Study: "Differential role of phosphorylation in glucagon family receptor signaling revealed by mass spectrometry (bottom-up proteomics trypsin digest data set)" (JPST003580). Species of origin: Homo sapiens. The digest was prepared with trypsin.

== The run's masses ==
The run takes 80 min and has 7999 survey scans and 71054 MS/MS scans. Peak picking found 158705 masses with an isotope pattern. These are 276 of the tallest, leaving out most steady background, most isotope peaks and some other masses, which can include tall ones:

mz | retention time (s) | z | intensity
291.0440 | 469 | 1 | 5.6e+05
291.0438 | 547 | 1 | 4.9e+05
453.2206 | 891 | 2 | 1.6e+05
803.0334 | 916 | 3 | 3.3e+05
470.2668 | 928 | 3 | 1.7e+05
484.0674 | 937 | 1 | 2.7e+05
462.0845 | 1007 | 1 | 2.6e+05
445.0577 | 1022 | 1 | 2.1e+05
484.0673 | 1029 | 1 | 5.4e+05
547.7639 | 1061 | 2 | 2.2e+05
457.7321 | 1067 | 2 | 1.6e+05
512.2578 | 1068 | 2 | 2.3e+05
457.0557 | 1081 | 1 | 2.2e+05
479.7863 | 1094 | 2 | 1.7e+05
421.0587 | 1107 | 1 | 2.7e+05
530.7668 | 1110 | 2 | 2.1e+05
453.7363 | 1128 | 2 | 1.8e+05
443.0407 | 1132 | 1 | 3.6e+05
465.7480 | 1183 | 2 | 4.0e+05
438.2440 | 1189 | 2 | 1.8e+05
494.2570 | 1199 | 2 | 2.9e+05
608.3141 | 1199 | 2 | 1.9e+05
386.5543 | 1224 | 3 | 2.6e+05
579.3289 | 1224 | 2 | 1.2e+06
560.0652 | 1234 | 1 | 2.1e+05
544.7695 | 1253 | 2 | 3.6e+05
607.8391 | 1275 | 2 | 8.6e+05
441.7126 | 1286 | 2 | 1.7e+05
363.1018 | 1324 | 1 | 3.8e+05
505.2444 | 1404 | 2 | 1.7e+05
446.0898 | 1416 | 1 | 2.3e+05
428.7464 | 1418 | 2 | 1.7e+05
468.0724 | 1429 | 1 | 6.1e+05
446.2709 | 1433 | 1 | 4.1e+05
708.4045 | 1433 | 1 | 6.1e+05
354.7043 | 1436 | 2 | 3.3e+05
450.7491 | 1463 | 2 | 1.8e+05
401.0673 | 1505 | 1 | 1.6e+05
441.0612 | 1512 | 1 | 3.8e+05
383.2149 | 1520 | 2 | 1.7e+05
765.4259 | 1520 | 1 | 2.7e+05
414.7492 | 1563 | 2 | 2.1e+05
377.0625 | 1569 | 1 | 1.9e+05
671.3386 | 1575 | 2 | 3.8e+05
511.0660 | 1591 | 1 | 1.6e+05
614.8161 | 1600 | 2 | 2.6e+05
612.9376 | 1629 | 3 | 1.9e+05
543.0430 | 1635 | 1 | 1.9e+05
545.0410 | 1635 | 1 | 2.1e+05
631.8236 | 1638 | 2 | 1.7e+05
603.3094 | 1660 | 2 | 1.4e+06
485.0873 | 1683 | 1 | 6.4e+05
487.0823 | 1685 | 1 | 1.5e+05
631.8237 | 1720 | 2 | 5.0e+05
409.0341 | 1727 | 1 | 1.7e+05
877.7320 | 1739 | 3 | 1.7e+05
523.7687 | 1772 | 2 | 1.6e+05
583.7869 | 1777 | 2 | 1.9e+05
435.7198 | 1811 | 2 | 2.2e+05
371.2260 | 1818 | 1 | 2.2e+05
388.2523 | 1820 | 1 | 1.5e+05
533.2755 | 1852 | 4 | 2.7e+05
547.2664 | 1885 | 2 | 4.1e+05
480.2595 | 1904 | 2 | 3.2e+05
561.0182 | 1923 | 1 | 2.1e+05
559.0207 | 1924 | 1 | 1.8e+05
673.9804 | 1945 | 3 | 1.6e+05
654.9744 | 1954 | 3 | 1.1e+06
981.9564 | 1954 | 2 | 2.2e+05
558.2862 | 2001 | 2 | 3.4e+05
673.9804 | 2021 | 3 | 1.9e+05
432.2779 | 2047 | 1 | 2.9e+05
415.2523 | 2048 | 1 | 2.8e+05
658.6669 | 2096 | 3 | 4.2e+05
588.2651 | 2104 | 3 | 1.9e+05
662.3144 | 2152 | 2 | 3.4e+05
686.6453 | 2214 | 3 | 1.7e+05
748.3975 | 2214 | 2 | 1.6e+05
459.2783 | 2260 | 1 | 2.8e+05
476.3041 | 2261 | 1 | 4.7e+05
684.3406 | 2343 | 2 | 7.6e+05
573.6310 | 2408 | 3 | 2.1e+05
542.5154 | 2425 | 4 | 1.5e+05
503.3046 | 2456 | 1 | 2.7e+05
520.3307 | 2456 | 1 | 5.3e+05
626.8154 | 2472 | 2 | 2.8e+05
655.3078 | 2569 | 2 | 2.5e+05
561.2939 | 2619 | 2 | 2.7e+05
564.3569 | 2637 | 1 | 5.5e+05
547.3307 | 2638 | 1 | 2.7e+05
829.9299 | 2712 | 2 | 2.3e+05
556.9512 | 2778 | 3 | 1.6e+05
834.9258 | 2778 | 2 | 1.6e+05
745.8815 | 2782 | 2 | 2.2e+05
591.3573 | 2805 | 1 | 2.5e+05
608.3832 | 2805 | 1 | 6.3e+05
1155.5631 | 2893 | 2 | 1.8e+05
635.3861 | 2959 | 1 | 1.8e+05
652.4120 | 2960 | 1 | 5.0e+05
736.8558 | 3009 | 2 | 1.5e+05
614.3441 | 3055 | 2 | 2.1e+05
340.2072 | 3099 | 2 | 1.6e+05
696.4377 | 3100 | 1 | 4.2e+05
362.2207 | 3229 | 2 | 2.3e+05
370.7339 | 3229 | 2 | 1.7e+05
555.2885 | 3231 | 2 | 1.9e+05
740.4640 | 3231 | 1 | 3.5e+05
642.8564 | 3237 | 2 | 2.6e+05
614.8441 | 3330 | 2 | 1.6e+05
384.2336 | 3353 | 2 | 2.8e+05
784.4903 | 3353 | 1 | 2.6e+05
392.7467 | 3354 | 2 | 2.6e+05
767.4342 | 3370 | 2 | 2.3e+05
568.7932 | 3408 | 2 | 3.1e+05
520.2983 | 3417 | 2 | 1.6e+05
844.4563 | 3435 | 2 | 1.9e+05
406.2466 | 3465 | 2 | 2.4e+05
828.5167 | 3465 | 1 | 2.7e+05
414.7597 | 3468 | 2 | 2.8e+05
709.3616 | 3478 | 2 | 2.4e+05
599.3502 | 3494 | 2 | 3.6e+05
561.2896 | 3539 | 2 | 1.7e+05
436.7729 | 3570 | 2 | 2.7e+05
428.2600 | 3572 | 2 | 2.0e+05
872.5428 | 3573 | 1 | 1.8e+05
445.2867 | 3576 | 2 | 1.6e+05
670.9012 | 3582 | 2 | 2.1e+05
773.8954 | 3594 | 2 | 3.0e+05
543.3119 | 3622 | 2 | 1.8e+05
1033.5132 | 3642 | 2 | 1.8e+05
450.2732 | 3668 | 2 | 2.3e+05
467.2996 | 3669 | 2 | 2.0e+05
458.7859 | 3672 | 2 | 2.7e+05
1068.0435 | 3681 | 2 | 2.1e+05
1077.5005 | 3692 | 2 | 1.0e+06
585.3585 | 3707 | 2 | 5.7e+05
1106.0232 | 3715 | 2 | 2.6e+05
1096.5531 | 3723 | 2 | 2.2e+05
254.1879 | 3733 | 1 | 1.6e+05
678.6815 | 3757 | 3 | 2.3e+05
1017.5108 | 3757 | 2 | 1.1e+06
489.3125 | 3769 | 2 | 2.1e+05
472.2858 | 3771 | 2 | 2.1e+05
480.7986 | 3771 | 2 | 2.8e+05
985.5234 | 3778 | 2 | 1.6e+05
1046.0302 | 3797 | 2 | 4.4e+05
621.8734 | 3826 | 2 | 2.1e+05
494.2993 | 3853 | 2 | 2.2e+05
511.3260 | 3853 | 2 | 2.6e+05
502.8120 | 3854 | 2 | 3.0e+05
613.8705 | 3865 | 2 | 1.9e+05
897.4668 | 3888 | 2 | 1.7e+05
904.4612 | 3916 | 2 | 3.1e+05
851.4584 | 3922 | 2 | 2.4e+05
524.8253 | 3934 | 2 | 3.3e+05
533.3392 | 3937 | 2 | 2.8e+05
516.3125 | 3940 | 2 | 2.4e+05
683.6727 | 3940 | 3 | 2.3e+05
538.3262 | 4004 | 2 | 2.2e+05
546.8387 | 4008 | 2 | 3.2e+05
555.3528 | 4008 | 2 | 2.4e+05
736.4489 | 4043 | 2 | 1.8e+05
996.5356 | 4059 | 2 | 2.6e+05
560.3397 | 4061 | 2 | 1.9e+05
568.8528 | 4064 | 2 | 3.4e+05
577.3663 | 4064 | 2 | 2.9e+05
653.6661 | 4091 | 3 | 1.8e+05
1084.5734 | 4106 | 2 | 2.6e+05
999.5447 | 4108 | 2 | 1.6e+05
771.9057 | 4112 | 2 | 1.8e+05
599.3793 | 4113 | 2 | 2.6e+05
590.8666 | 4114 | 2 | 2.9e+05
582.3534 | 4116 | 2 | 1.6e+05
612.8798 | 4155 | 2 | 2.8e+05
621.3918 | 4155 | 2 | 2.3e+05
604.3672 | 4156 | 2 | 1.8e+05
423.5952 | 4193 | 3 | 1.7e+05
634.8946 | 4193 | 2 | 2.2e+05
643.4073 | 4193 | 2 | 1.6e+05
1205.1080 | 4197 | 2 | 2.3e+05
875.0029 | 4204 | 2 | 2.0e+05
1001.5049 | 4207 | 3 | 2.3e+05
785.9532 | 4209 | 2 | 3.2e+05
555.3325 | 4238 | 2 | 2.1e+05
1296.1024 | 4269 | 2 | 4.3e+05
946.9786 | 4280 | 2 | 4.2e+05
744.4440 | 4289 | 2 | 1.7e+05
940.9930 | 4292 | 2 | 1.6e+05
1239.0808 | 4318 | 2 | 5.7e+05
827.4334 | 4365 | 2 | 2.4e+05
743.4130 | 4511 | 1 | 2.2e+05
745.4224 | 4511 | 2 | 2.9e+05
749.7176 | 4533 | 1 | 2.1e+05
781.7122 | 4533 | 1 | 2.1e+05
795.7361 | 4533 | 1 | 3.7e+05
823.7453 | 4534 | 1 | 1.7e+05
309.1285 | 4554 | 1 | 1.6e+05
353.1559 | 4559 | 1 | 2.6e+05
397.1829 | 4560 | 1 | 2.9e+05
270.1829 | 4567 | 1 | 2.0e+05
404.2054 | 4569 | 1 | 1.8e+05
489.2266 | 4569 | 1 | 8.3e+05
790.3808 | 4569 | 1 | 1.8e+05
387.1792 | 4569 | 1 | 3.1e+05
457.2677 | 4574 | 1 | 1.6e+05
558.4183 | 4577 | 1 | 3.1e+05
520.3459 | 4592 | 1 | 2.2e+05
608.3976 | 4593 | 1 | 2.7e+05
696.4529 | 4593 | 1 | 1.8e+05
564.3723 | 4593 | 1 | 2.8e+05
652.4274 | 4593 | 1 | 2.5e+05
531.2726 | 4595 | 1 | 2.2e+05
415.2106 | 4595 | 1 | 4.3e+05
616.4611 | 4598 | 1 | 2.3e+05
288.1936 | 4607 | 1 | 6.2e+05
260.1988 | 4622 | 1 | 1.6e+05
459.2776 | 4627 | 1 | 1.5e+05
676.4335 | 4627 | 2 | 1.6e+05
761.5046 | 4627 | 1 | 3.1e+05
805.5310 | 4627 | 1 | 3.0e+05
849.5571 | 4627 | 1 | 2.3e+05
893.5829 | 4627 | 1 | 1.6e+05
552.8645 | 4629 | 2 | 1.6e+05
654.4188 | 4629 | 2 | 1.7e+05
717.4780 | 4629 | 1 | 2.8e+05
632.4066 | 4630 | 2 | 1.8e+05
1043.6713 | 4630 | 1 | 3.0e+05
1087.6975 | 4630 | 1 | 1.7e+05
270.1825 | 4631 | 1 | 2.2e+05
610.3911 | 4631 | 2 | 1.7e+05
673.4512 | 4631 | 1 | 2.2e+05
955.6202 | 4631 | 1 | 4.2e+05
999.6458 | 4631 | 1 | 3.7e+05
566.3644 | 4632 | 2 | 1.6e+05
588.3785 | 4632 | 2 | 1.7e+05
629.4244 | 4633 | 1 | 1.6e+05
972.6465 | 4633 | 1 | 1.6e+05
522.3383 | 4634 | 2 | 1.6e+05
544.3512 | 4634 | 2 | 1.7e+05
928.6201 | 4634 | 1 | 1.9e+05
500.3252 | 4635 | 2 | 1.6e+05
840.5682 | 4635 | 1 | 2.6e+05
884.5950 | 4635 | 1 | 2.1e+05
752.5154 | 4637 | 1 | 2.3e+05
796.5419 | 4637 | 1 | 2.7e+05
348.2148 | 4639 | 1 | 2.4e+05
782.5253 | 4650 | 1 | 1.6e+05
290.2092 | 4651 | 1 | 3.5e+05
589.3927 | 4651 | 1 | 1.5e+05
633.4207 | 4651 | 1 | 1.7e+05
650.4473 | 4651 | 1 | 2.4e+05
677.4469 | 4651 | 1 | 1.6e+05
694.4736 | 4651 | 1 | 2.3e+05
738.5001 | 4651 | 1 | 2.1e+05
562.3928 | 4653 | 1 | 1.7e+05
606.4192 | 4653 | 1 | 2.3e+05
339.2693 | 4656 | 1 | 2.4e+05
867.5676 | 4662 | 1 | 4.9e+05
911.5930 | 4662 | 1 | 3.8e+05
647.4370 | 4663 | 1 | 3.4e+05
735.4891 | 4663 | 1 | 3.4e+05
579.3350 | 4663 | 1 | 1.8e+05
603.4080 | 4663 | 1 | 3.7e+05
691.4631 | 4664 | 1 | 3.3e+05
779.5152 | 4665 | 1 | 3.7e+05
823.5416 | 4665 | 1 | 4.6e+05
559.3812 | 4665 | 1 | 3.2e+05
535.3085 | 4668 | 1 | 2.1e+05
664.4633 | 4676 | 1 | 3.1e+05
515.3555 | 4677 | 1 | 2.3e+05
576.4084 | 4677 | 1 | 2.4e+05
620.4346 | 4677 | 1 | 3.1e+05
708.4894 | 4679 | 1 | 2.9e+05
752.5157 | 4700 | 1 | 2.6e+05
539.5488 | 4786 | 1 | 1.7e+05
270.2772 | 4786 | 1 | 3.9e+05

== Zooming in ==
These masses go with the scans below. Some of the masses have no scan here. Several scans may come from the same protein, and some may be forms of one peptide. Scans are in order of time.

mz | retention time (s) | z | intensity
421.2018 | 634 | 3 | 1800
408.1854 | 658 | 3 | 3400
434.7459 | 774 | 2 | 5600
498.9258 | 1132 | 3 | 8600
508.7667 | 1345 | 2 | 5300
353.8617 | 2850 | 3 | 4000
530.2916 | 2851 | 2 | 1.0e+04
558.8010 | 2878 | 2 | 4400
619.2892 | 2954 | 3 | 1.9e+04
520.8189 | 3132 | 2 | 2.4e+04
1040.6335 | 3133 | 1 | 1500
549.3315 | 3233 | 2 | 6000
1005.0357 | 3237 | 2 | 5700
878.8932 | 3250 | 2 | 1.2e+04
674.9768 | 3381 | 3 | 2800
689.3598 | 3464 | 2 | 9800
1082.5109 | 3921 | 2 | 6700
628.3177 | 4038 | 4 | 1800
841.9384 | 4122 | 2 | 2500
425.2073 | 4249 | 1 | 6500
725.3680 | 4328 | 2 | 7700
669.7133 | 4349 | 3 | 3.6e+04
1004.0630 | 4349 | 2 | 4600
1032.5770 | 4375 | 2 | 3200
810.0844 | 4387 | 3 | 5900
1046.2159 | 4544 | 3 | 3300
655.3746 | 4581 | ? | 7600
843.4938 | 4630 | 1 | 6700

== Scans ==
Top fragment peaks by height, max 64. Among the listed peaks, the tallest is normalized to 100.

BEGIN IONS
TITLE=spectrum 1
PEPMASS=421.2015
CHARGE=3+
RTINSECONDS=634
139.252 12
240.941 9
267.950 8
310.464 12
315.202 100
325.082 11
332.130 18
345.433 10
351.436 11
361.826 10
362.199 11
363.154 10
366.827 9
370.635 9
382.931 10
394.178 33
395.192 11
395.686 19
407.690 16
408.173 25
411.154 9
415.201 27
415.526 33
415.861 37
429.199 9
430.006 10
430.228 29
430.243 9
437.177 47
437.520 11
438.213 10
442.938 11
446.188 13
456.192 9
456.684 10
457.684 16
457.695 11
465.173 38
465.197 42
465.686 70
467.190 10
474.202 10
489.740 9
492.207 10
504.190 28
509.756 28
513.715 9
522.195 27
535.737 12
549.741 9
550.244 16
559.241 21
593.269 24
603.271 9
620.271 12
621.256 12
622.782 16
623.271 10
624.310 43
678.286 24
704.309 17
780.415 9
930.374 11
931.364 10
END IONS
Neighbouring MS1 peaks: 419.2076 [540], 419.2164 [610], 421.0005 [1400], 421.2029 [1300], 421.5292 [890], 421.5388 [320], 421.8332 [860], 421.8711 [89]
Top candidate: QDTHGVGHDPAK - high
Fragment matches: 315.202 = y3, 362.199 = y7++, 408.173 = b8-NH3++, 415.201 = p-H2O+++, 415.526 = p-NH3+++, 415.861 = p-NH3+++ 13C, 430.228 = y4, 465.173 = b4-NH3, 465.197 = b9-H2O++, 465.686 = b9-NH3++, 474.202 = b9++, 509.756 = y10++, 513.715 = b10-H2O++, 522.195 = b5-NH3, 549.741 = b11-NH3++, 620.271 = b6-H2O, 621.256 = b6-NH3, 624.310 = y6, 678.286 = b7-NH3, 930.374 = b9-NH3

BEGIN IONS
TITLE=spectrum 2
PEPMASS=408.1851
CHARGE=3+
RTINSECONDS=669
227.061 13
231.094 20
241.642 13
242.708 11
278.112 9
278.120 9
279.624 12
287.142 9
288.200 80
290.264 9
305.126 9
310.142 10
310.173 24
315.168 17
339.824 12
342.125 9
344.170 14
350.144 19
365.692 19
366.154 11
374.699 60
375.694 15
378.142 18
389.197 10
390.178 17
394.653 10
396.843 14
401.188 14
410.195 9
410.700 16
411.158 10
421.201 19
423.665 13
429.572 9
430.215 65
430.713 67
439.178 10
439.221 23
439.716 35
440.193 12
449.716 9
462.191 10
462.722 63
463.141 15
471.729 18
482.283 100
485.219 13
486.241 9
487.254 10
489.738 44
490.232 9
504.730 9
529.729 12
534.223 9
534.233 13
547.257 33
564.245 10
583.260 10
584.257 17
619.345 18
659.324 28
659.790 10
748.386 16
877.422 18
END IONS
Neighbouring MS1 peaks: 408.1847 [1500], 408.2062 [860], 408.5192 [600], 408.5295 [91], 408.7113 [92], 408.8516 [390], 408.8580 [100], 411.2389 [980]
Top candidate: EDTEEHH[+57.0215]LR - fairly high
Fragment matches: 241.642 = y3++, 288.200 = y2, 310.173 = y4++, 365.692 = y5-H2O++, 374.699 = y5++, 430.215 = y6-H2O++, 430.713 = y6-H2O++ 13C, 439.221 = y6++, 482.283 = y3, 489.738 = y7++, 547.257 = y8++, 619.345 = y4, 748.386 = y5, 877.422 = y6

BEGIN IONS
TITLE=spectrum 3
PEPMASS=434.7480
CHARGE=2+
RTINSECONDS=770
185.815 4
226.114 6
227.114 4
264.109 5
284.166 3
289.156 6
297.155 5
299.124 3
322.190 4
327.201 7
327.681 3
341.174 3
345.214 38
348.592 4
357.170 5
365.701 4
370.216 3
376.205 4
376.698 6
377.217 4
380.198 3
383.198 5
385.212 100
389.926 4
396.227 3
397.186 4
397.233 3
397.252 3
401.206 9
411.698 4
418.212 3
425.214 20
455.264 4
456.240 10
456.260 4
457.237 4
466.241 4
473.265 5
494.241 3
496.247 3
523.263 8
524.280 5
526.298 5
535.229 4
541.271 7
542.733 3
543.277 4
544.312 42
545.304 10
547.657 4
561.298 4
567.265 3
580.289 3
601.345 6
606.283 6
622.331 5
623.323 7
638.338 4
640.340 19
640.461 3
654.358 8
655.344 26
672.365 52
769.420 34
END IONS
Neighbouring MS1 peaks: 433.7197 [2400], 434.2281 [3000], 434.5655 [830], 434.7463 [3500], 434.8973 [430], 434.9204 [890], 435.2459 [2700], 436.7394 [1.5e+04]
Top candidate: VPQAQPTK - high
Fragment matches: 297.155 = internal PQA, 327.201 = y3-H2O, 327.681 = y6-H2O++, 345.214 = y3, 376.205 = y7-H2O++, 376.698 = y7-NH3++, 385.212 = y7++, 396.227 = b4, 425.214 = internal PQAQ, 455.264 = y4-H2O, 456.240 = y4-NH3, 473.265 = y4, 524.280 = b5, 526.298 = y5-H2O, 544.312 = y5, 654.358 = y6-H2O, 655.344 = y6-NH3, 672.365 = y6, 769.420 = y7

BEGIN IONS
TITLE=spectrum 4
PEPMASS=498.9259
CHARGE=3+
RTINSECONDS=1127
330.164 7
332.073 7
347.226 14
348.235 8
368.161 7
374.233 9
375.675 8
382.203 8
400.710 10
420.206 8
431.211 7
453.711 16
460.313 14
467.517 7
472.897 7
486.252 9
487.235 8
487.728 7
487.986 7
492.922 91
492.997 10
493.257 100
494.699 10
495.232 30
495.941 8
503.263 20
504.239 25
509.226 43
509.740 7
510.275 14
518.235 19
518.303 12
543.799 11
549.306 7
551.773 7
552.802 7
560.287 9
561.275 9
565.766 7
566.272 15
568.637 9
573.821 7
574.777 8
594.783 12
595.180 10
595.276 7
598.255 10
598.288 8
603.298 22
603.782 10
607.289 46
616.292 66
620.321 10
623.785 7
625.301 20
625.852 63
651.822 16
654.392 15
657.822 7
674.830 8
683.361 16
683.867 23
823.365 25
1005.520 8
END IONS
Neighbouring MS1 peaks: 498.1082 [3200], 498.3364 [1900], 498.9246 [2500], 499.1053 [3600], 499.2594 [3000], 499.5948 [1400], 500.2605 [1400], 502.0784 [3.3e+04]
Top candidate: EDSQRPGAH[+57.0215]LTVK - fairly high
Fragment matches: 347.226 = y3, 460.313 = y4, 492.922 = p-H2O+++, 493.257 = p-NH3+++, 509.226 = b9-H2O++, 518.235 = b9++, 518.303 = y9++, 565.766 = b10-H2O++, 566.272 = b10-NH3++, 573.821 = y10-NH3++, 574.777 = b10++, 598.255 = b5-H2O, 616.292 = b11-H2O++, 625.301 = b11++, 625.852 = y11++, 654.392 = y5, 674.830 = b12++, 683.361 = y12++, 683.867 = y12++ 13C, 823.365 = b8-H2O

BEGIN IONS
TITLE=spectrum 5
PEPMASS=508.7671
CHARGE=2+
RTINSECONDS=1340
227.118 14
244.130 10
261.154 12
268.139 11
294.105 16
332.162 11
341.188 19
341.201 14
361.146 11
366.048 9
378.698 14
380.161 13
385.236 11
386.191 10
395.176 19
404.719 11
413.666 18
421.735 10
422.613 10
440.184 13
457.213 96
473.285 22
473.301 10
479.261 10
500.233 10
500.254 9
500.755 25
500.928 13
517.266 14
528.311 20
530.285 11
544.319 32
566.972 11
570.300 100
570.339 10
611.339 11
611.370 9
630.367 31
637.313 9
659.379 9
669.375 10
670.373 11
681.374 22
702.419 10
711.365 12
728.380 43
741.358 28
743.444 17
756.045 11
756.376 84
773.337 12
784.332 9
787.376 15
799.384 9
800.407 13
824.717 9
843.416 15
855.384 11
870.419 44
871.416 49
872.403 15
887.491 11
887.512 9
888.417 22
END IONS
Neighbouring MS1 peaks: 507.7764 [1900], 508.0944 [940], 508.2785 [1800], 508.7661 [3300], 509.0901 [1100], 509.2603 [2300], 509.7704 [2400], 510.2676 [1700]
Top candidate: RQGDIWNK - fairly high
Fragment matches: 244.130 = y2-NH3, 261.154 = y2, 268.139 = b2-NH3, 378.698 = b6++, 440.184 = b4-NH3, 457.213 = b4, 500.254 = p-NH3++, 570.300 = b5, 728.380 = a6, 756.376 = b6, 843.416 = y7-NH3, 870.419 = b7, 871.416 = b7 13C

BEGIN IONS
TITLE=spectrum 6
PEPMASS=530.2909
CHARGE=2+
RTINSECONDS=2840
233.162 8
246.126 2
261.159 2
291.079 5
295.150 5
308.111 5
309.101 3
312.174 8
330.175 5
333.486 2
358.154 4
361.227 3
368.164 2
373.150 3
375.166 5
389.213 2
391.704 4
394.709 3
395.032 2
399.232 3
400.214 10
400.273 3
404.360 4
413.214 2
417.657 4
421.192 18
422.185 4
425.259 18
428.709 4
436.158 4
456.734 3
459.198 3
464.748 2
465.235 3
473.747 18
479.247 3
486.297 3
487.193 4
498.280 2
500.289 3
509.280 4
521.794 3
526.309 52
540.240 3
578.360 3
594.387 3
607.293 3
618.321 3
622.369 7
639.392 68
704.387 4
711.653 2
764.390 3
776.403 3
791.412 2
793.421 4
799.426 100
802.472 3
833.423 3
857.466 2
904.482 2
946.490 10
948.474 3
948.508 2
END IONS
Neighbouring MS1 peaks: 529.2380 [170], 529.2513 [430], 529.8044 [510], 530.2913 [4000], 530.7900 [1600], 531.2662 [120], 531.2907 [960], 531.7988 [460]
Top candidate: LFC[+57.0215]LTLHR - high
Fragment matches: 233.162 = a2, 261.159 = b2, 295.150 = y2-NH3, 312.174 = y2, 375.166 = internal C[+57.0215]LT, 391.704 = y6-NH3++, 400.214 = y6++, 421.192 = b3, 425.259 = y3, 464.748 = y7-H2O++, 465.235 = y7-NH3++, 473.747 = y7++, 509.280 = y4-NH3, 526.309 = y4, 622.369 = y5-NH3, 639.392 = y5, 799.426 = y6, 946.490 = y7

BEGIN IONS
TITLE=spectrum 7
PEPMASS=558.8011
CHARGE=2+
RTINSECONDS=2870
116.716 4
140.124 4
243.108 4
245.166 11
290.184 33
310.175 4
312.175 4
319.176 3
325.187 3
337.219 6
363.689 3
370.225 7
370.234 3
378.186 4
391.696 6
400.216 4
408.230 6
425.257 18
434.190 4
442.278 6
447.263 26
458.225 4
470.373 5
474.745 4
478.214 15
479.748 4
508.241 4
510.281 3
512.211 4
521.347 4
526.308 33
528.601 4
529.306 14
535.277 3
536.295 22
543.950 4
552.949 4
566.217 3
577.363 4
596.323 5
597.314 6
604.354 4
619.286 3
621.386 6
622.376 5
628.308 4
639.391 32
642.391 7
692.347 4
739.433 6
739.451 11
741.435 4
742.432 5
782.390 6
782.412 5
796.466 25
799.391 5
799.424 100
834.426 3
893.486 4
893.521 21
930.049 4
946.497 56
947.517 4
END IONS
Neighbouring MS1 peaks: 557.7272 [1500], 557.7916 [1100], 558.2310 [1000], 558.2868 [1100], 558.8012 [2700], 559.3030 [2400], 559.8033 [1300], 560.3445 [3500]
Compared with scan 6, the neutral mass is about 57.02 Da heavier. The peaks in common include that scan's y2, y3, y4, y5, y6, y6++ and y7. Shifted by that mass: that scan's b3 to 478.214.
Top candidate: [+57.0215]-LFC[+57.0215]LTLHR - fairly high
Fragment matches: 290.184 = a2, 312.175 = y2, 391.696 = y6-NH3++, 400.216 = y6++, 408.230 = y3-NH3, 425.257 = y3, 478.214 = b3, 526.308 = y4, 621.386 = y5-H2O, 622.376 = y5-NH3, 639.391 = y5, 692.347 = b5, 782.390 = y6-NH3, 799.424 = y6, 946.497 = y7

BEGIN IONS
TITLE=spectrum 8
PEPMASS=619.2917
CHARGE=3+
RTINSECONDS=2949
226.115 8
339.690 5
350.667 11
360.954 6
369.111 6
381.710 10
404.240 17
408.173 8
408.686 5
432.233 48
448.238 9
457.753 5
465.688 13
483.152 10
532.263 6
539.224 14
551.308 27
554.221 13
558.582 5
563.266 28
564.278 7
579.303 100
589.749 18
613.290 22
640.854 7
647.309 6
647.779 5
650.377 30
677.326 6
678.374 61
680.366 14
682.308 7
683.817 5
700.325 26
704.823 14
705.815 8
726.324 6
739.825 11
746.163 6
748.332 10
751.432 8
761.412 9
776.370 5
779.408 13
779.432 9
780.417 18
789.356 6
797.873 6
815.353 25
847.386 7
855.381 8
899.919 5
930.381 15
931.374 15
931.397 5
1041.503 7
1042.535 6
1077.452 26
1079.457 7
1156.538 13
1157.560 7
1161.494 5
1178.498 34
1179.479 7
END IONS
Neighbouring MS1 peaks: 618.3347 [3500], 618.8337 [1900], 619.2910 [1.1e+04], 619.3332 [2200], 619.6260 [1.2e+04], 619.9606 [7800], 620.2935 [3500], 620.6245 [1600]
Top candidate: RGFAFVTFDDHDSVDK - high
Fragment matches: 339.690 = b6++, 350.667 = y6++, 404.240 = a4, 408.173 = y7++, 432.233 = b4, 448.238 = y4, 465.688 = y8++, 539.224 = y9++, 551.308 = a5, 563.266 = y5, 579.303 = b5, 589.749 = y10++, 613.290 = p-H2O+++, 647.309 = b11++, 650.377 = a6, 678.374 = b6, 682.308 = y6-H2O, 700.325 = y6, 704.823 = b12++, 739.825 = b13-NH3++, 748.332 = b13++, 761.412 = b7-H2O, 779.432 = b7, 789.356 = b14-NH3++, 797.873 = b14++, 815.353 = y7, 855.381 = b15++, 930.381 = y8, 1041.503 = b9, 1077.452 = y9, 1156.538 = b10, 1178.498 = y10

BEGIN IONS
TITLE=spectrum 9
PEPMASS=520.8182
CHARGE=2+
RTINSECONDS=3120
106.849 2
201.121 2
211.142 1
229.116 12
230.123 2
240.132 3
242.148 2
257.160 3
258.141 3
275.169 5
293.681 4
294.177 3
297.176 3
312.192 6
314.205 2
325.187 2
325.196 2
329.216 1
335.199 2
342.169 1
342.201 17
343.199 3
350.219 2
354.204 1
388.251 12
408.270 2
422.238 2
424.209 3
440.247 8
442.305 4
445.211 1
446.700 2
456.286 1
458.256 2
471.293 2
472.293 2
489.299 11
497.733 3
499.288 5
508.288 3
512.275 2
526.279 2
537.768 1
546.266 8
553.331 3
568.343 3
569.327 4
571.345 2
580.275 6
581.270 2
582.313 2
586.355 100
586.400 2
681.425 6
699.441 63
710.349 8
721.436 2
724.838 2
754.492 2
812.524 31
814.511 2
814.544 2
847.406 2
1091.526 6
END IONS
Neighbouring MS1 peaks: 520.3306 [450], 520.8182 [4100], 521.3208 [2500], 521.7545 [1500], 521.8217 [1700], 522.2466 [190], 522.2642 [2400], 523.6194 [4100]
Top candidate: DLILPTIQK - high
Fragment matches: 201.121 = a2, 211.142 = internal LP, 229.116 = b2, 242.148 = internal IQ, 257.160 = y2-H2O, 258.141 = y2-NH3, 275.169 = y2, 293.681 = y5++, 312.192 = internal LPT, 314.205 = a3, 342.201 = b3, 350.219 = y6++, 388.251 = y3, 440.247 = internal PTIQ, 471.293 = y4-H2O, 489.299 = y4, 568.343 = y5-H2O, 569.327 = y5-NH3, 586.355 = y5, 681.425 = y6-H2O, 699.441 = y6, 812.524 = y7

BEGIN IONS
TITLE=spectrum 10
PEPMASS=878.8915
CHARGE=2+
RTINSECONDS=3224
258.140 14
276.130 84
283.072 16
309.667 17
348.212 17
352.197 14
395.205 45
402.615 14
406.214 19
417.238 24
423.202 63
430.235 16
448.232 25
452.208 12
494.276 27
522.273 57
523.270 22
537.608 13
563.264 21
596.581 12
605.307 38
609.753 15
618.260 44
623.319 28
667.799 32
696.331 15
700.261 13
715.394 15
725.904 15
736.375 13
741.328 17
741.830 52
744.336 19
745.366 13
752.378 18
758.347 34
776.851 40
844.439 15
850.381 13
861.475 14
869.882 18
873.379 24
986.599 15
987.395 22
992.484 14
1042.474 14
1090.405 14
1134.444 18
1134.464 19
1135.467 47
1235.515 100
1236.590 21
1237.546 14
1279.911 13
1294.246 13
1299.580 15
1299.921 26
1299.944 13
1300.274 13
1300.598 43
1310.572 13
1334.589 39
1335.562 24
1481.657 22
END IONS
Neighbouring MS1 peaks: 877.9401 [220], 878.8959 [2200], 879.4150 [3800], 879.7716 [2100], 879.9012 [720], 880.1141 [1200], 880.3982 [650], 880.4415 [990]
Top candidate: GFAFVTFDDH[+57.0215]DSVDK - low / GFAFVTFDD[+57.0215]HDSVDK - very low / GFAFVTFD[+57.0215]DHDSVDK - very low
Localization is not certain.
Fragment matches under the best match: 276.130 = b3, 395.205 = a4, 423.202 = b4, 430.235 = y4-H2O, 448.232 = y4, 494.276 = a5, 522.273 = b5, 563.264 = y5, 605.307 = b6-H2O, 609.753 = y10-NH3++, 618.260 = y10++, 623.319 = b6, 667.799 = y11++, 741.328 = y12++, 752.378 = b7-H2O, 776.851 = y13++, 850.381 = y14++, 869.882 = p-H2O++, 987.395 = y8, 1134.464 = y9, 1235.515 = y10, 1334.589 = y11, 1481.657 = y12

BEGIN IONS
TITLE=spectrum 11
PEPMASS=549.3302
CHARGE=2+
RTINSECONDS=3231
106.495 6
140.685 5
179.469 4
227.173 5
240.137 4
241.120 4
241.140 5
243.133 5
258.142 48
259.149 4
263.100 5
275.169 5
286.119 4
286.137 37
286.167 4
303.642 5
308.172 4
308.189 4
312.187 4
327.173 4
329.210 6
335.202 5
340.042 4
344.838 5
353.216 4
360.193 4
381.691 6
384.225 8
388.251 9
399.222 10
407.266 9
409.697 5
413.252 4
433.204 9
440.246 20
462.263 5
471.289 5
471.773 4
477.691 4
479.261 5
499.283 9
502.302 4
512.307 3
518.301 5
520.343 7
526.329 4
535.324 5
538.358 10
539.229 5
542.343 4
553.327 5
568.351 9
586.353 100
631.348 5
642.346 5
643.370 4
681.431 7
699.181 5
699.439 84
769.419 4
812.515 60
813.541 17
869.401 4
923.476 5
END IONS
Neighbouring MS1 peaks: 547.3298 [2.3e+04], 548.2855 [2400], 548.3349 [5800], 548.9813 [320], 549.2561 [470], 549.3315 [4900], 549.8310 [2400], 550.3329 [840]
Compared with scan 9, the neutral mass is about 57.02 Da heavier. Shared peaks include scan 9's y2, y3, y5, y6 and y7. Moved by the same mass: scan 9's b2 to 286.137, b3 to 399.222.
Top candidate: [+57.0215]-DLILPTIQK - low
Fragment matches: 227.173 = internal LI, 258.142 = a2, 275.169 = y2, 286.137 = b2, 388.251 = y3, 399.222 = b3, 440.246 = internal PTIQ, 471.289 = y4-H2O, 512.307 = b4, 568.351 = y5-H2O, 586.353 = y5, 681.431 = y6-H2O, 699.439 = y6, 812.515 = y7

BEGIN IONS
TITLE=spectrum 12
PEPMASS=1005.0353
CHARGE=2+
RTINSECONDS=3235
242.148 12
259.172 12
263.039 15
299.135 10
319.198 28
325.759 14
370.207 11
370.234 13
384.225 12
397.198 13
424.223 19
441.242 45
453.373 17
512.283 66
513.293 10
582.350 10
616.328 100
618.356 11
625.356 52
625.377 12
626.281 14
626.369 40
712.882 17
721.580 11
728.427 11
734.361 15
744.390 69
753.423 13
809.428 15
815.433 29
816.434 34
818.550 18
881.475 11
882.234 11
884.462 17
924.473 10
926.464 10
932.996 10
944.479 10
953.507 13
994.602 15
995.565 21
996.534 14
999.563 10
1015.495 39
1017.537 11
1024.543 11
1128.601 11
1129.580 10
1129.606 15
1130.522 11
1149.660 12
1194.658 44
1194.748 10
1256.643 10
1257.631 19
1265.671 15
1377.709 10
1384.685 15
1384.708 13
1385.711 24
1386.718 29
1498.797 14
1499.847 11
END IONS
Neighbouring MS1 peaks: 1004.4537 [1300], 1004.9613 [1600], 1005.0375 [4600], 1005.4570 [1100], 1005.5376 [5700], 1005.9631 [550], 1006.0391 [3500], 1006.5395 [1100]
Top candidate: [+57.0215]-ALQAAIQQLAEAQPEATAK - medium
Fragment matches: 242.148 = b2, 319.198 = y3, 370.207 = b3, 384.225 = internal LQAA, 424.223 = b4-NH3, 441.242 = b4, 512.283 = b5, 616.328 = y6, 625.377 = b6, 744.390 = y7, 753.423 = b7, 815.433 = y8, 881.475 = b8, 884.462 = y17++, 926.464 = y9-H2O, 944.479 = y9, 996.534 = p-NH3++, 1015.495 = y10, 1128.601 = y11, 1129.606 = y11 13C, 1194.658 = b11, 1256.643 = y12, 1265.671 = b12, 1384.708 = y13

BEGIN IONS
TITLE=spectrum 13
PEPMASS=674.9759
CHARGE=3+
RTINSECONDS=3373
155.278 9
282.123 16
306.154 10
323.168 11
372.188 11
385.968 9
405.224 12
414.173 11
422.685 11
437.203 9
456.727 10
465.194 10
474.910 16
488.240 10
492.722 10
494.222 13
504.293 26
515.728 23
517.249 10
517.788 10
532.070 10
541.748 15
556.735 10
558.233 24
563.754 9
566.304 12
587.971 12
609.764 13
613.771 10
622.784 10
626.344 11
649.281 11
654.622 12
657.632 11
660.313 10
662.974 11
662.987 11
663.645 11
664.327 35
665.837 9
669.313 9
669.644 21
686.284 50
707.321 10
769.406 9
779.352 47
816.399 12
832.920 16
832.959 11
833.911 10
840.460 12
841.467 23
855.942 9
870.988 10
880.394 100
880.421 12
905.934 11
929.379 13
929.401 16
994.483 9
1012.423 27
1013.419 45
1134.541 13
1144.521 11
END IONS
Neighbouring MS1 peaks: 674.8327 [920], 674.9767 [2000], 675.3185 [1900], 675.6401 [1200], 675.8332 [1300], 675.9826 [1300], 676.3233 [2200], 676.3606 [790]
Top candidate: SH[+57.0215]FEQWGTLTDC[+57.0215]VVMR - very low / [+57.0215]-SHFEQWGTLTDC[+57.0215]VVMR - very low
Localization is not certain.
Fragment matches under the best match: 282.123 = b2, 306.154 = y2, 405.224 = y3, 465.194 = b7++, 488.240 = y8-H2O++, 504.293 = y4, 515.728 = b8++, 558.233 = b4, 563.754 = b9-NH3++, 613.771 = b10-H2O++, 622.784 = b10++, 660.313 = y11-H2O++, 664.327 = y5, 669.313 = y11++, 686.284 = b5, 779.352 = y6, 880.394 = y7, 929.401 = b7, 1012.423 = b8-H2O, 1013.419 = b8-NH3, 1134.541 = y10-NH3

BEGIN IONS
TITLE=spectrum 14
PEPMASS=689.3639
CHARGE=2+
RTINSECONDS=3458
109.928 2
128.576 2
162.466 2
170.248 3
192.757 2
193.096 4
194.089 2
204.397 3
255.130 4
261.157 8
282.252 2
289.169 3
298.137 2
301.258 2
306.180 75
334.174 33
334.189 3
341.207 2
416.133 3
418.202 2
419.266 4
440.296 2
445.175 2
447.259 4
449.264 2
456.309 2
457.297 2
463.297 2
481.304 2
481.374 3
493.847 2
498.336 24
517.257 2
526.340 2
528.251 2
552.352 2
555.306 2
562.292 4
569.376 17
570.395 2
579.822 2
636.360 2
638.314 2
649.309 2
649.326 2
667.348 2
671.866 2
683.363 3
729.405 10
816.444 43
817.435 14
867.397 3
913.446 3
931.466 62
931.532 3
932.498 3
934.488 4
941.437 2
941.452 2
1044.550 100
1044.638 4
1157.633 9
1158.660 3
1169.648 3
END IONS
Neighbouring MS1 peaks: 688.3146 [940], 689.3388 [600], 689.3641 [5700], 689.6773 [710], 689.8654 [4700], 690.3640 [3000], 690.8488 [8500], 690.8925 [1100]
Top candidate: [+57.0215]-YLLDSC[+57.0215]APLLR - fairly high
Fragment matches: 193.096 = a1, 306.180 = a2, 334.174 = b2, 419.266 = a3, 447.259 = b3, 498.336 = y4, 552.352 = y5-NH3, 562.292 = b4, 569.376 = y5, 649.326 = b5, 729.405 = y6, 816.444 = y7, 913.446 = y8-H2O, 931.466 = y8, 1044.550 = y9, 1157.633 = y10

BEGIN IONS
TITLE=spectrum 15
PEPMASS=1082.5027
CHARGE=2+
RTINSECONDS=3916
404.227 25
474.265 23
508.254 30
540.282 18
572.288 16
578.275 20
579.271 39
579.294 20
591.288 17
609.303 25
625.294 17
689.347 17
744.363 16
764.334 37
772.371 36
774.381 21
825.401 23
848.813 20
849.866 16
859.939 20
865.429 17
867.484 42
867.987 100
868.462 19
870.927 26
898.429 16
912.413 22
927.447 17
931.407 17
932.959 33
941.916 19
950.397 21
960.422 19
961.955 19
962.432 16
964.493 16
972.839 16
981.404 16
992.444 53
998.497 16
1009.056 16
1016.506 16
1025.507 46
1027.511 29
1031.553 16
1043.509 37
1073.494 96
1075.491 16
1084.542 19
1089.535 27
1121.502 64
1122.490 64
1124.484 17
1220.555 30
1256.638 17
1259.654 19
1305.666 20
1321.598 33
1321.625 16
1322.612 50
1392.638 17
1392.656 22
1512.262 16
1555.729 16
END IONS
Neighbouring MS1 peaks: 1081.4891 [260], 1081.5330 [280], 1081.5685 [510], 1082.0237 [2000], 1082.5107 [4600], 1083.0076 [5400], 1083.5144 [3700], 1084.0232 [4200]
Top candidate: GFGFVTYATVEEVDAAM[+15.9949]NAR - fairly high
Fragment matches: 508.254 = b5, 578.275 = y5, 591.288 = b6-H2O, 609.303 = b6, 764.334 = y7, 772.371 = b7, 825.401 = b8-H2O, 992.444 = y9, 1025.507 = b10-H2O, 1043.509 = b10, 1073.494 = p-H2O++, 1121.502 = y10, 1220.555 = y11, 1321.598 = y12, 1322.612 = y12 13C, 1392.638 = y13

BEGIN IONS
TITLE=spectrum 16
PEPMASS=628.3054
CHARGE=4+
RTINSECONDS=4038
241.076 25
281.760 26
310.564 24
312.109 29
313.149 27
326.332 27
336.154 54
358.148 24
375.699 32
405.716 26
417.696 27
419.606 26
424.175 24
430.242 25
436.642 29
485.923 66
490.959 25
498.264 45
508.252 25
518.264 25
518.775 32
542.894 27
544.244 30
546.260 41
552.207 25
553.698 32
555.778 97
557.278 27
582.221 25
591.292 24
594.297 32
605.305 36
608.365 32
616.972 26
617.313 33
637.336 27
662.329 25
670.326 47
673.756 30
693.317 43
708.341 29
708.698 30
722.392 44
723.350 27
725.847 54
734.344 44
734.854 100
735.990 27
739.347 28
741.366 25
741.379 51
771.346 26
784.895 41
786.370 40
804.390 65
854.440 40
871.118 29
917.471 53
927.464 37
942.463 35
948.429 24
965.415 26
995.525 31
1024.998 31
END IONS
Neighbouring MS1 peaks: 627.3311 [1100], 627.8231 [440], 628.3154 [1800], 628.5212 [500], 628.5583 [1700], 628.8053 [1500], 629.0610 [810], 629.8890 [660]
Top candidate: GFGFVTYATVEEVDAAMNARPHK - fairly high
Fragment matches: 336.154 = internal TYA, 498.264 = y9++, 508.252 = b5, 555.778 = y10++, 591.292 = b6-H2O, 605.305 = y11++, 608.365 = y5, 722.392 = y6, 725.847 = y13-NH3++, 734.344 = y13++, 942.463 = y17-H2O++, 995.525 = y9

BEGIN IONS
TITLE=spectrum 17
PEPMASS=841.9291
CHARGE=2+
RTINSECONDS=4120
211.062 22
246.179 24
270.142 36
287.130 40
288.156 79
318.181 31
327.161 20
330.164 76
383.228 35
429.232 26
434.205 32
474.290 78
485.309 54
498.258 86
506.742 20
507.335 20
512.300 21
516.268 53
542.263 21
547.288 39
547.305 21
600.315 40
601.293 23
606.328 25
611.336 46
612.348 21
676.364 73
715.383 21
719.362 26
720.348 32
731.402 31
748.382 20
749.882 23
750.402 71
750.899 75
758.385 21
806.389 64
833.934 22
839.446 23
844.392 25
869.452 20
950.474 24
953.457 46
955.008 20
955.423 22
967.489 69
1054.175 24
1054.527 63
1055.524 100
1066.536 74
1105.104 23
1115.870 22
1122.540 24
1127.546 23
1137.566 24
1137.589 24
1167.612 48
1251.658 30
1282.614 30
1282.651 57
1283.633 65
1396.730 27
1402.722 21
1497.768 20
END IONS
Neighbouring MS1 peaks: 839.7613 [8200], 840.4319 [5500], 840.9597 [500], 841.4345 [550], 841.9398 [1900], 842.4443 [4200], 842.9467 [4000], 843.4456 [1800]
Top candidate: SVTLDLSQYAMDIVK - high
Fragment matches: 246.179 = y2, 270.142 = b3-H2O, 288.156 = b3, 330.164 = internal TLD, 383.228 = b4-H2O, 429.232 = internal VTLD, 474.290 = y4, 498.258 = b5-H2O, 516.268 = b5, 611.336 = b6-H2O, 676.364 = y6, 839.446 = y7, 950.474 = y8-NH3, 967.489 = y8, 1054.527 = y9, 1167.612 = y10, 1282.651 = y11

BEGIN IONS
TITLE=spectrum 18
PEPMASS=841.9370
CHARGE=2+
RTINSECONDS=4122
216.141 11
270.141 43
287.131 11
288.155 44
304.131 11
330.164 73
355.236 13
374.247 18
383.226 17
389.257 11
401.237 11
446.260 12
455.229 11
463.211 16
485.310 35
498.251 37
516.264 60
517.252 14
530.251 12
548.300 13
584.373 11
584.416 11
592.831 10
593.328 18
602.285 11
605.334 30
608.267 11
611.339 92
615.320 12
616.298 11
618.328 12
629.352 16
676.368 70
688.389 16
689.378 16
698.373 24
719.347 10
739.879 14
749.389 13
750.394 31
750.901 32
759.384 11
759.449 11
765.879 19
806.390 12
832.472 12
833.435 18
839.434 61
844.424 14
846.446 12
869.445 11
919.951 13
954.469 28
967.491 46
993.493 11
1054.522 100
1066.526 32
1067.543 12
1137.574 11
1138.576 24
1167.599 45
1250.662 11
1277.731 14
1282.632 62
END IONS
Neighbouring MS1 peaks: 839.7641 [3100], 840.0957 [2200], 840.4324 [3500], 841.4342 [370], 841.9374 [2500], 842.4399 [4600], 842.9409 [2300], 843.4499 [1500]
Same precursor as scan 17 and at about the same time. Recurring here: scan 17's b3, b5, y6, y7, y8, y9, y10 and y11.
Top candidate: SVTLDLSQYAMDIVK - high
Fragment matches: 270.141 = b3-H2O, 288.155 = b3, 330.164 = internal TLD, 383.226 = b4-H2O, 401.237 = b4, 498.251 = b5-H2O, 516.264 = b5, 605.334 = y5, 611.339 = b6-H2O, 629.352 = b6, 676.368 = y6, 698.373 = y12++, 739.879 = y13-H2O++, 833.435 = p-NH3++, 839.434 = y7, 967.491 = y8, 1054.522 = y9, 1167.599 = y10, 1282.632 = y11

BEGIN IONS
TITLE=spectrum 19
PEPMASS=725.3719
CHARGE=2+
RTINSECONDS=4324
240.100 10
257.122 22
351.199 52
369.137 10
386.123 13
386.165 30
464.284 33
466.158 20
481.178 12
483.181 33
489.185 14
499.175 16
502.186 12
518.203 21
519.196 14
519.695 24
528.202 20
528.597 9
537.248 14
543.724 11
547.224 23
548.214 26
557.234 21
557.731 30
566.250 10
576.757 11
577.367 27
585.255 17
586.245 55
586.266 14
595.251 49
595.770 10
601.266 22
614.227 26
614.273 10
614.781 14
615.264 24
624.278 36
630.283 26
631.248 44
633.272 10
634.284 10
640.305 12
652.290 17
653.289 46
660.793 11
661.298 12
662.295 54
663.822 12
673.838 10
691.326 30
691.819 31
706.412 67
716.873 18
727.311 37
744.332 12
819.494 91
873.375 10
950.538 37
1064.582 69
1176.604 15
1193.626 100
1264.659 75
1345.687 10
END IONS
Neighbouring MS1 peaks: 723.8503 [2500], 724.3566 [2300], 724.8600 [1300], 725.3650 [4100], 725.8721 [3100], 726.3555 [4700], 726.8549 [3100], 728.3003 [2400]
Top candidate: NAAENMLEILGFK - high
Fragment matches: 240.100 = b3-NH3, 257.122 = b3, 351.199 = y3, 369.137 = b4-NH3, 386.165 = b4, 464.284 = y4, 483.181 = b5-NH3, 577.367 = y5, 614.227 = b6-NH3, 631.248 = b6, 706.412 = y6, 727.311 = b7-NH3, 744.332 = b7, 819.494 = y7, 873.375 = b8, 950.538 = y8, 1064.582 = y9, 1176.604 = y10-NH3, 1193.626 = y10, 1264.659 = y11

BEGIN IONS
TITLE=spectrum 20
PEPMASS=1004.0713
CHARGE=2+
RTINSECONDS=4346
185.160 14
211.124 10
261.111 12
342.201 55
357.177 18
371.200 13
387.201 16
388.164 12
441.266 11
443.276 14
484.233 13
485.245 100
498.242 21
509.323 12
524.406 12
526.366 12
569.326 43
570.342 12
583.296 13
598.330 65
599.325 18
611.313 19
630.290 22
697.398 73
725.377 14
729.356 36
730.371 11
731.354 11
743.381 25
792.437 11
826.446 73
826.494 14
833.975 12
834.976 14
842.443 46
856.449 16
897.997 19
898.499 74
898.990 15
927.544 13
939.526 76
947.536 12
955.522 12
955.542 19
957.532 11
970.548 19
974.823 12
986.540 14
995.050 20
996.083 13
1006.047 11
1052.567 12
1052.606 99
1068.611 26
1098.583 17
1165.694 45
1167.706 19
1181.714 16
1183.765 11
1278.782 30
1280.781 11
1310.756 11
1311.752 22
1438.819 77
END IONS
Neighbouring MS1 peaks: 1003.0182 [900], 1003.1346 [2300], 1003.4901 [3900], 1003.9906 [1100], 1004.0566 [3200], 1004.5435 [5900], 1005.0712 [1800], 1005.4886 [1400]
Top candidate: LVEVQC[+57.0215]LLLLEVLGGSHK - high
Fragment matches: 342.201 = b3, 357.177 = internal EVQ, 371.200 = y3, 388.164 = internal VQC[+57.0215], 441.266 = b4, 485.245 = y5, 569.326 = b5, 598.330 = y6, 697.398 = y7, 729.356 = b6, 826.446 = y8, 842.443 = b7, 897.997 = y16++, 939.526 = y9, 947.536 = y17++, 955.522 = b8, 995.050 = p-H2O++, 1052.606 = y10, 1068.611 = b9, 1165.694 = y11, 1181.714 = b10, 1278.782 = y12, 1310.756 = b11, 1438.819 = y13

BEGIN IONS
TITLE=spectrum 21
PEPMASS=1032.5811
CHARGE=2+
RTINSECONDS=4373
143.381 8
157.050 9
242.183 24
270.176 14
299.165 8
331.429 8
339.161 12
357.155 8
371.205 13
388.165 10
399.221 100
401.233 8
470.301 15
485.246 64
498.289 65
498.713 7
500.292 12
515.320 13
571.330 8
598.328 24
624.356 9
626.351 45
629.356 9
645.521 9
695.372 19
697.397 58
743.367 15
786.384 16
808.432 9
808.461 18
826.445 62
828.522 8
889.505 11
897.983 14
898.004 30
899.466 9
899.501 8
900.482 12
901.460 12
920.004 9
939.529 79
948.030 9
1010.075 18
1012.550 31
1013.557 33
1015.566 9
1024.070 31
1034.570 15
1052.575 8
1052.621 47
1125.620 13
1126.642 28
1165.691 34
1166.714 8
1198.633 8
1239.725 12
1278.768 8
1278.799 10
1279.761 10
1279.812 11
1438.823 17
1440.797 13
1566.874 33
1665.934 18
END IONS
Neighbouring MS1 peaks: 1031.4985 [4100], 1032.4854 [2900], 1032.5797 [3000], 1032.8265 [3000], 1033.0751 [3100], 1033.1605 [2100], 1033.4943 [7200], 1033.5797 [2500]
Relative to scan 20, this peptide measures about 57.02 Da heavier. Shared peaks include scan 20's y7, y8, y9, y10, y11, y12, y13 and y16++. Shifted by that mass: scan 20's b3 to 399.221, b4 to 498.289, b5 to 626.351, b6 to 786.384, b7 to 899.466.
Top candidate: [+57.0215]-LVEVQC[+57.0215]LLLLEVLGGSHK - medium
Fragment matches: 242.183 = a2, 371.205 = y3, 388.165 = internal VQC[+57.0215], 399.221 = b3, 470.301 = a4, 485.246 = y5, 498.289 = b4, 500.292 = internal C[+57.0215]LLL, 598.328 = y6, 626.351 = b5, 697.397 = y7, 786.384 = b6, 808.432 = y8-H2O, 826.445 = y8, 897.983 = y16++, 899.466 = b7, 939.529 = y9, 1012.550 = b8, 1013.557 = b8 13C, 1024.070 = p-NH3++, 1052.621 = y10, 1125.620 = b9, 1165.691 = y11, 1278.768 = y12, 1279.761 = y12 13C, 1438.823 = y13, 1566.874 = y14, 1665.934 = y15

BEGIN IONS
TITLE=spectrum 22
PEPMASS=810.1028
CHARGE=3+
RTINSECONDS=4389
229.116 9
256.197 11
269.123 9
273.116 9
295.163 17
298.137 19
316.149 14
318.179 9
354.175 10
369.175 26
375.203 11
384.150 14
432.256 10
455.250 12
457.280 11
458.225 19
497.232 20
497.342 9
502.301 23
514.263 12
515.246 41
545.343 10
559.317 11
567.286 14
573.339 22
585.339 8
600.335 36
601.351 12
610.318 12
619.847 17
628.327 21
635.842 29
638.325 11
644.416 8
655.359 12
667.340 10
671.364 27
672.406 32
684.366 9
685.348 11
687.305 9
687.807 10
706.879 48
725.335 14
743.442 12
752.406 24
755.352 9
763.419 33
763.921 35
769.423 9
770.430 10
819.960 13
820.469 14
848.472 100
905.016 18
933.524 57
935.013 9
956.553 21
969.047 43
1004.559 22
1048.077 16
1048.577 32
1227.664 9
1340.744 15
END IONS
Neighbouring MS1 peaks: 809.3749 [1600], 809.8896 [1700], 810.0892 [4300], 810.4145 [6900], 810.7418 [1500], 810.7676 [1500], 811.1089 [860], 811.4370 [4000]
Top candidate: FVQALLAPC[+57.0215]SLRSSPLAPVSGEK at M+1 - low
Fragment matches: 316.149 = y3-NH3, 375.203 = b3, 559.317 = b5, 644.416 = a6, 672.406 = b6, 743.442 = b7, 935.013 = y18++, 1004.559 = b19++, 1048.077 = b20++, 1048.577 = b20++ 13C, 1227.664 = y12, 1340.744 = y13

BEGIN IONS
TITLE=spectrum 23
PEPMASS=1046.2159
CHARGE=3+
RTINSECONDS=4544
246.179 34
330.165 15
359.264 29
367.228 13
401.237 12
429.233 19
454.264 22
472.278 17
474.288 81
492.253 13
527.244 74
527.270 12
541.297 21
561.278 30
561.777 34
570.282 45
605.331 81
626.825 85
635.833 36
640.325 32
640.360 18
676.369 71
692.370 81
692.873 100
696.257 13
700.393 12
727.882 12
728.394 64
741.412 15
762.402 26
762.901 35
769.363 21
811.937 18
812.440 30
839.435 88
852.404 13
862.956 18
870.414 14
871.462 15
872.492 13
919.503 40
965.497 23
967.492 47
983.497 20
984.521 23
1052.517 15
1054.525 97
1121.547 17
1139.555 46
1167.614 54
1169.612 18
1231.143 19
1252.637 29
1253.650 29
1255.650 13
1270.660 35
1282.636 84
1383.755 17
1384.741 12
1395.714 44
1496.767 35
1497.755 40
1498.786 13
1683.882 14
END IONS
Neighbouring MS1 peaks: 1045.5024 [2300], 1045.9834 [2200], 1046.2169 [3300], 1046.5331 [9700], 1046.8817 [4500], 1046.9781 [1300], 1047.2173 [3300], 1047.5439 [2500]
Against scan 18, this peptide measures about 1453.77 Da heavier. Shared peaks include that scan's y5, y6, y7, y8, y9, y10 and y11.
Top candidate: SPENVIETISSLLASVTLDLSQYAMDIVK - high
Fragment matches: 246.179 = y2, 330.165 = internal TLD, 359.264 = y3, 401.237 = internal ISSL, 429.233 = internal VTLD, 474.288 = y4, 527.244 = b5, 605.331 = y5, 640.325 = b6, 676.369 = y6, 769.363 = b7, 839.435 = y7, 852.404 = b8-H2O, 870.414 = b8, 965.497 = b9-H2O, 967.492 = y8, 983.497 = b9, 1052.517 = b10-H2O, 1054.525 = y9, 1139.555 = b11-H2O, 1167.614 = y10, 1252.637 = b12-H2O, 1253.650 = b12-NH3, 1270.660 = b12, 1282.636 = y11, 1383.755 = b13, 1395.714 = y12, 1496.767 = y13

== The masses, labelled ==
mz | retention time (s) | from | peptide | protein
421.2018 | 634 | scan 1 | QDTHGVGHDPAK | GPATCH4
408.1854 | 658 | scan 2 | EDTEEHH[+57.0215]LR | HNRNPA1 (or a close relative)
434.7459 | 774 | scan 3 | VPQAQPTK | STAU1
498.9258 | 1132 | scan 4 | EDSQRPGAH[+57.0215]LTVK | HNRNPA1 (or a close relative)
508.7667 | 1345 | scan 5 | RQGDIWNK | GCN1
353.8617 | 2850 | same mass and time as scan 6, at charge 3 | LFC[+57.0215]LTLHR | GCN1
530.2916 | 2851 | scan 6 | LFC[+57.0215]LTLHR | GCN1
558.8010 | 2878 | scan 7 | [+57.0215]-LFC[+57.0215]LTLHR | GCN1
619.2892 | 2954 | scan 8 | RGFAFVTFDDHDSVDK | HNRNPA1 (or a close relative)
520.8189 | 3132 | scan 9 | DLILPTIQK | GCN1
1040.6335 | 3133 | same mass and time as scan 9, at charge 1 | DLILPTIQK | GCN1
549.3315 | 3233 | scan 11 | [+57.0215]-DLILPTIQK (uncertain) | GCN1, if the peptide is right
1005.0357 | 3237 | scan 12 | [+57.0215]-ALQAAIQQLAEAQPEATAK (uncertain) | GCN1, if the peptide is right
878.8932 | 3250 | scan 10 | GFAFVTFDDH[+57.0215]DSVDK (uncertain) | HNRNPA1 (or a close relative), if the peptide is right
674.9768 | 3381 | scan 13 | SH[+57.0215]FEQWGTLTDC[+57.0215]VVMR (only a guess) | HNRNPA1 (or a close relative), if the peptide is right
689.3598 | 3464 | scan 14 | [+57.0215]-YLLDSC[+57.0215]APLLR | GCN1
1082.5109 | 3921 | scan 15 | GFGFVTYATVEEVDAAM[+15.9949]NAR | HNRNPA1 (or a close relative)
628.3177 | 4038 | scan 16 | GFGFVTYATVEEVDAAMNARPHK | HNRNPA1 (or a close relative)
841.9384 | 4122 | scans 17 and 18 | SVTLDLSQYAMDIVK | GCN1
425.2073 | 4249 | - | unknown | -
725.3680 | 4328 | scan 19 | NAAENMLEILGFK | STAU1
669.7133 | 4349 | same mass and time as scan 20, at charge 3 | LVEVQC[+57.0215]LLLLEVLGGSHK | GCN1
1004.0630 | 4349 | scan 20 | LVEVQC[+57.0215]LLLLEVLGGSHK | GCN1
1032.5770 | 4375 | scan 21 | [+57.0215]-LVEVQC[+57.0215]LLLLEVLGGSHK (uncertain) | GCN1, if the peptide is right
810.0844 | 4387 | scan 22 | FVQALLAPC[+57.0215]SLRSSPLAPVSGEK at M+1 (uncertain) | LMF2, if the peptide is right
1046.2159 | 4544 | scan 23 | SPENVIETISSLLASVTLDLSQYAMDIVK | GCN1
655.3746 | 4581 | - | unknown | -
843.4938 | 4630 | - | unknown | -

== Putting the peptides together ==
- Scans 2, 4, 8, 15 and 16: 5 peptides of Heterogeneous nuclear ribonucleoprotein A1 (HNRNPA1, P09651). These scans cover residues 56-78, 93-105, 114-122 and 146-161 of its 372 residues. Each could also come from a close relative. Scans 10 and 13 may belong here too.
- Scans 3 and 19: 2 peptides of Double-stranded RNA-binding protein Staufen homolog 1 (STAU1, O95793). These scans cover residues 343-363 of its 577 residues.
- Scans 5, 6, 7, 9, 14, 17, 18, 20 and 23: 7 peptides of Stalled ribosome sensor GCN1 (GCN1, Q92616). These scans cover residues 53-60, 134-159, 241-251, 260-268 and 273-301 of its 2671 residues. Scans 11, 12 and 21 may belong here too.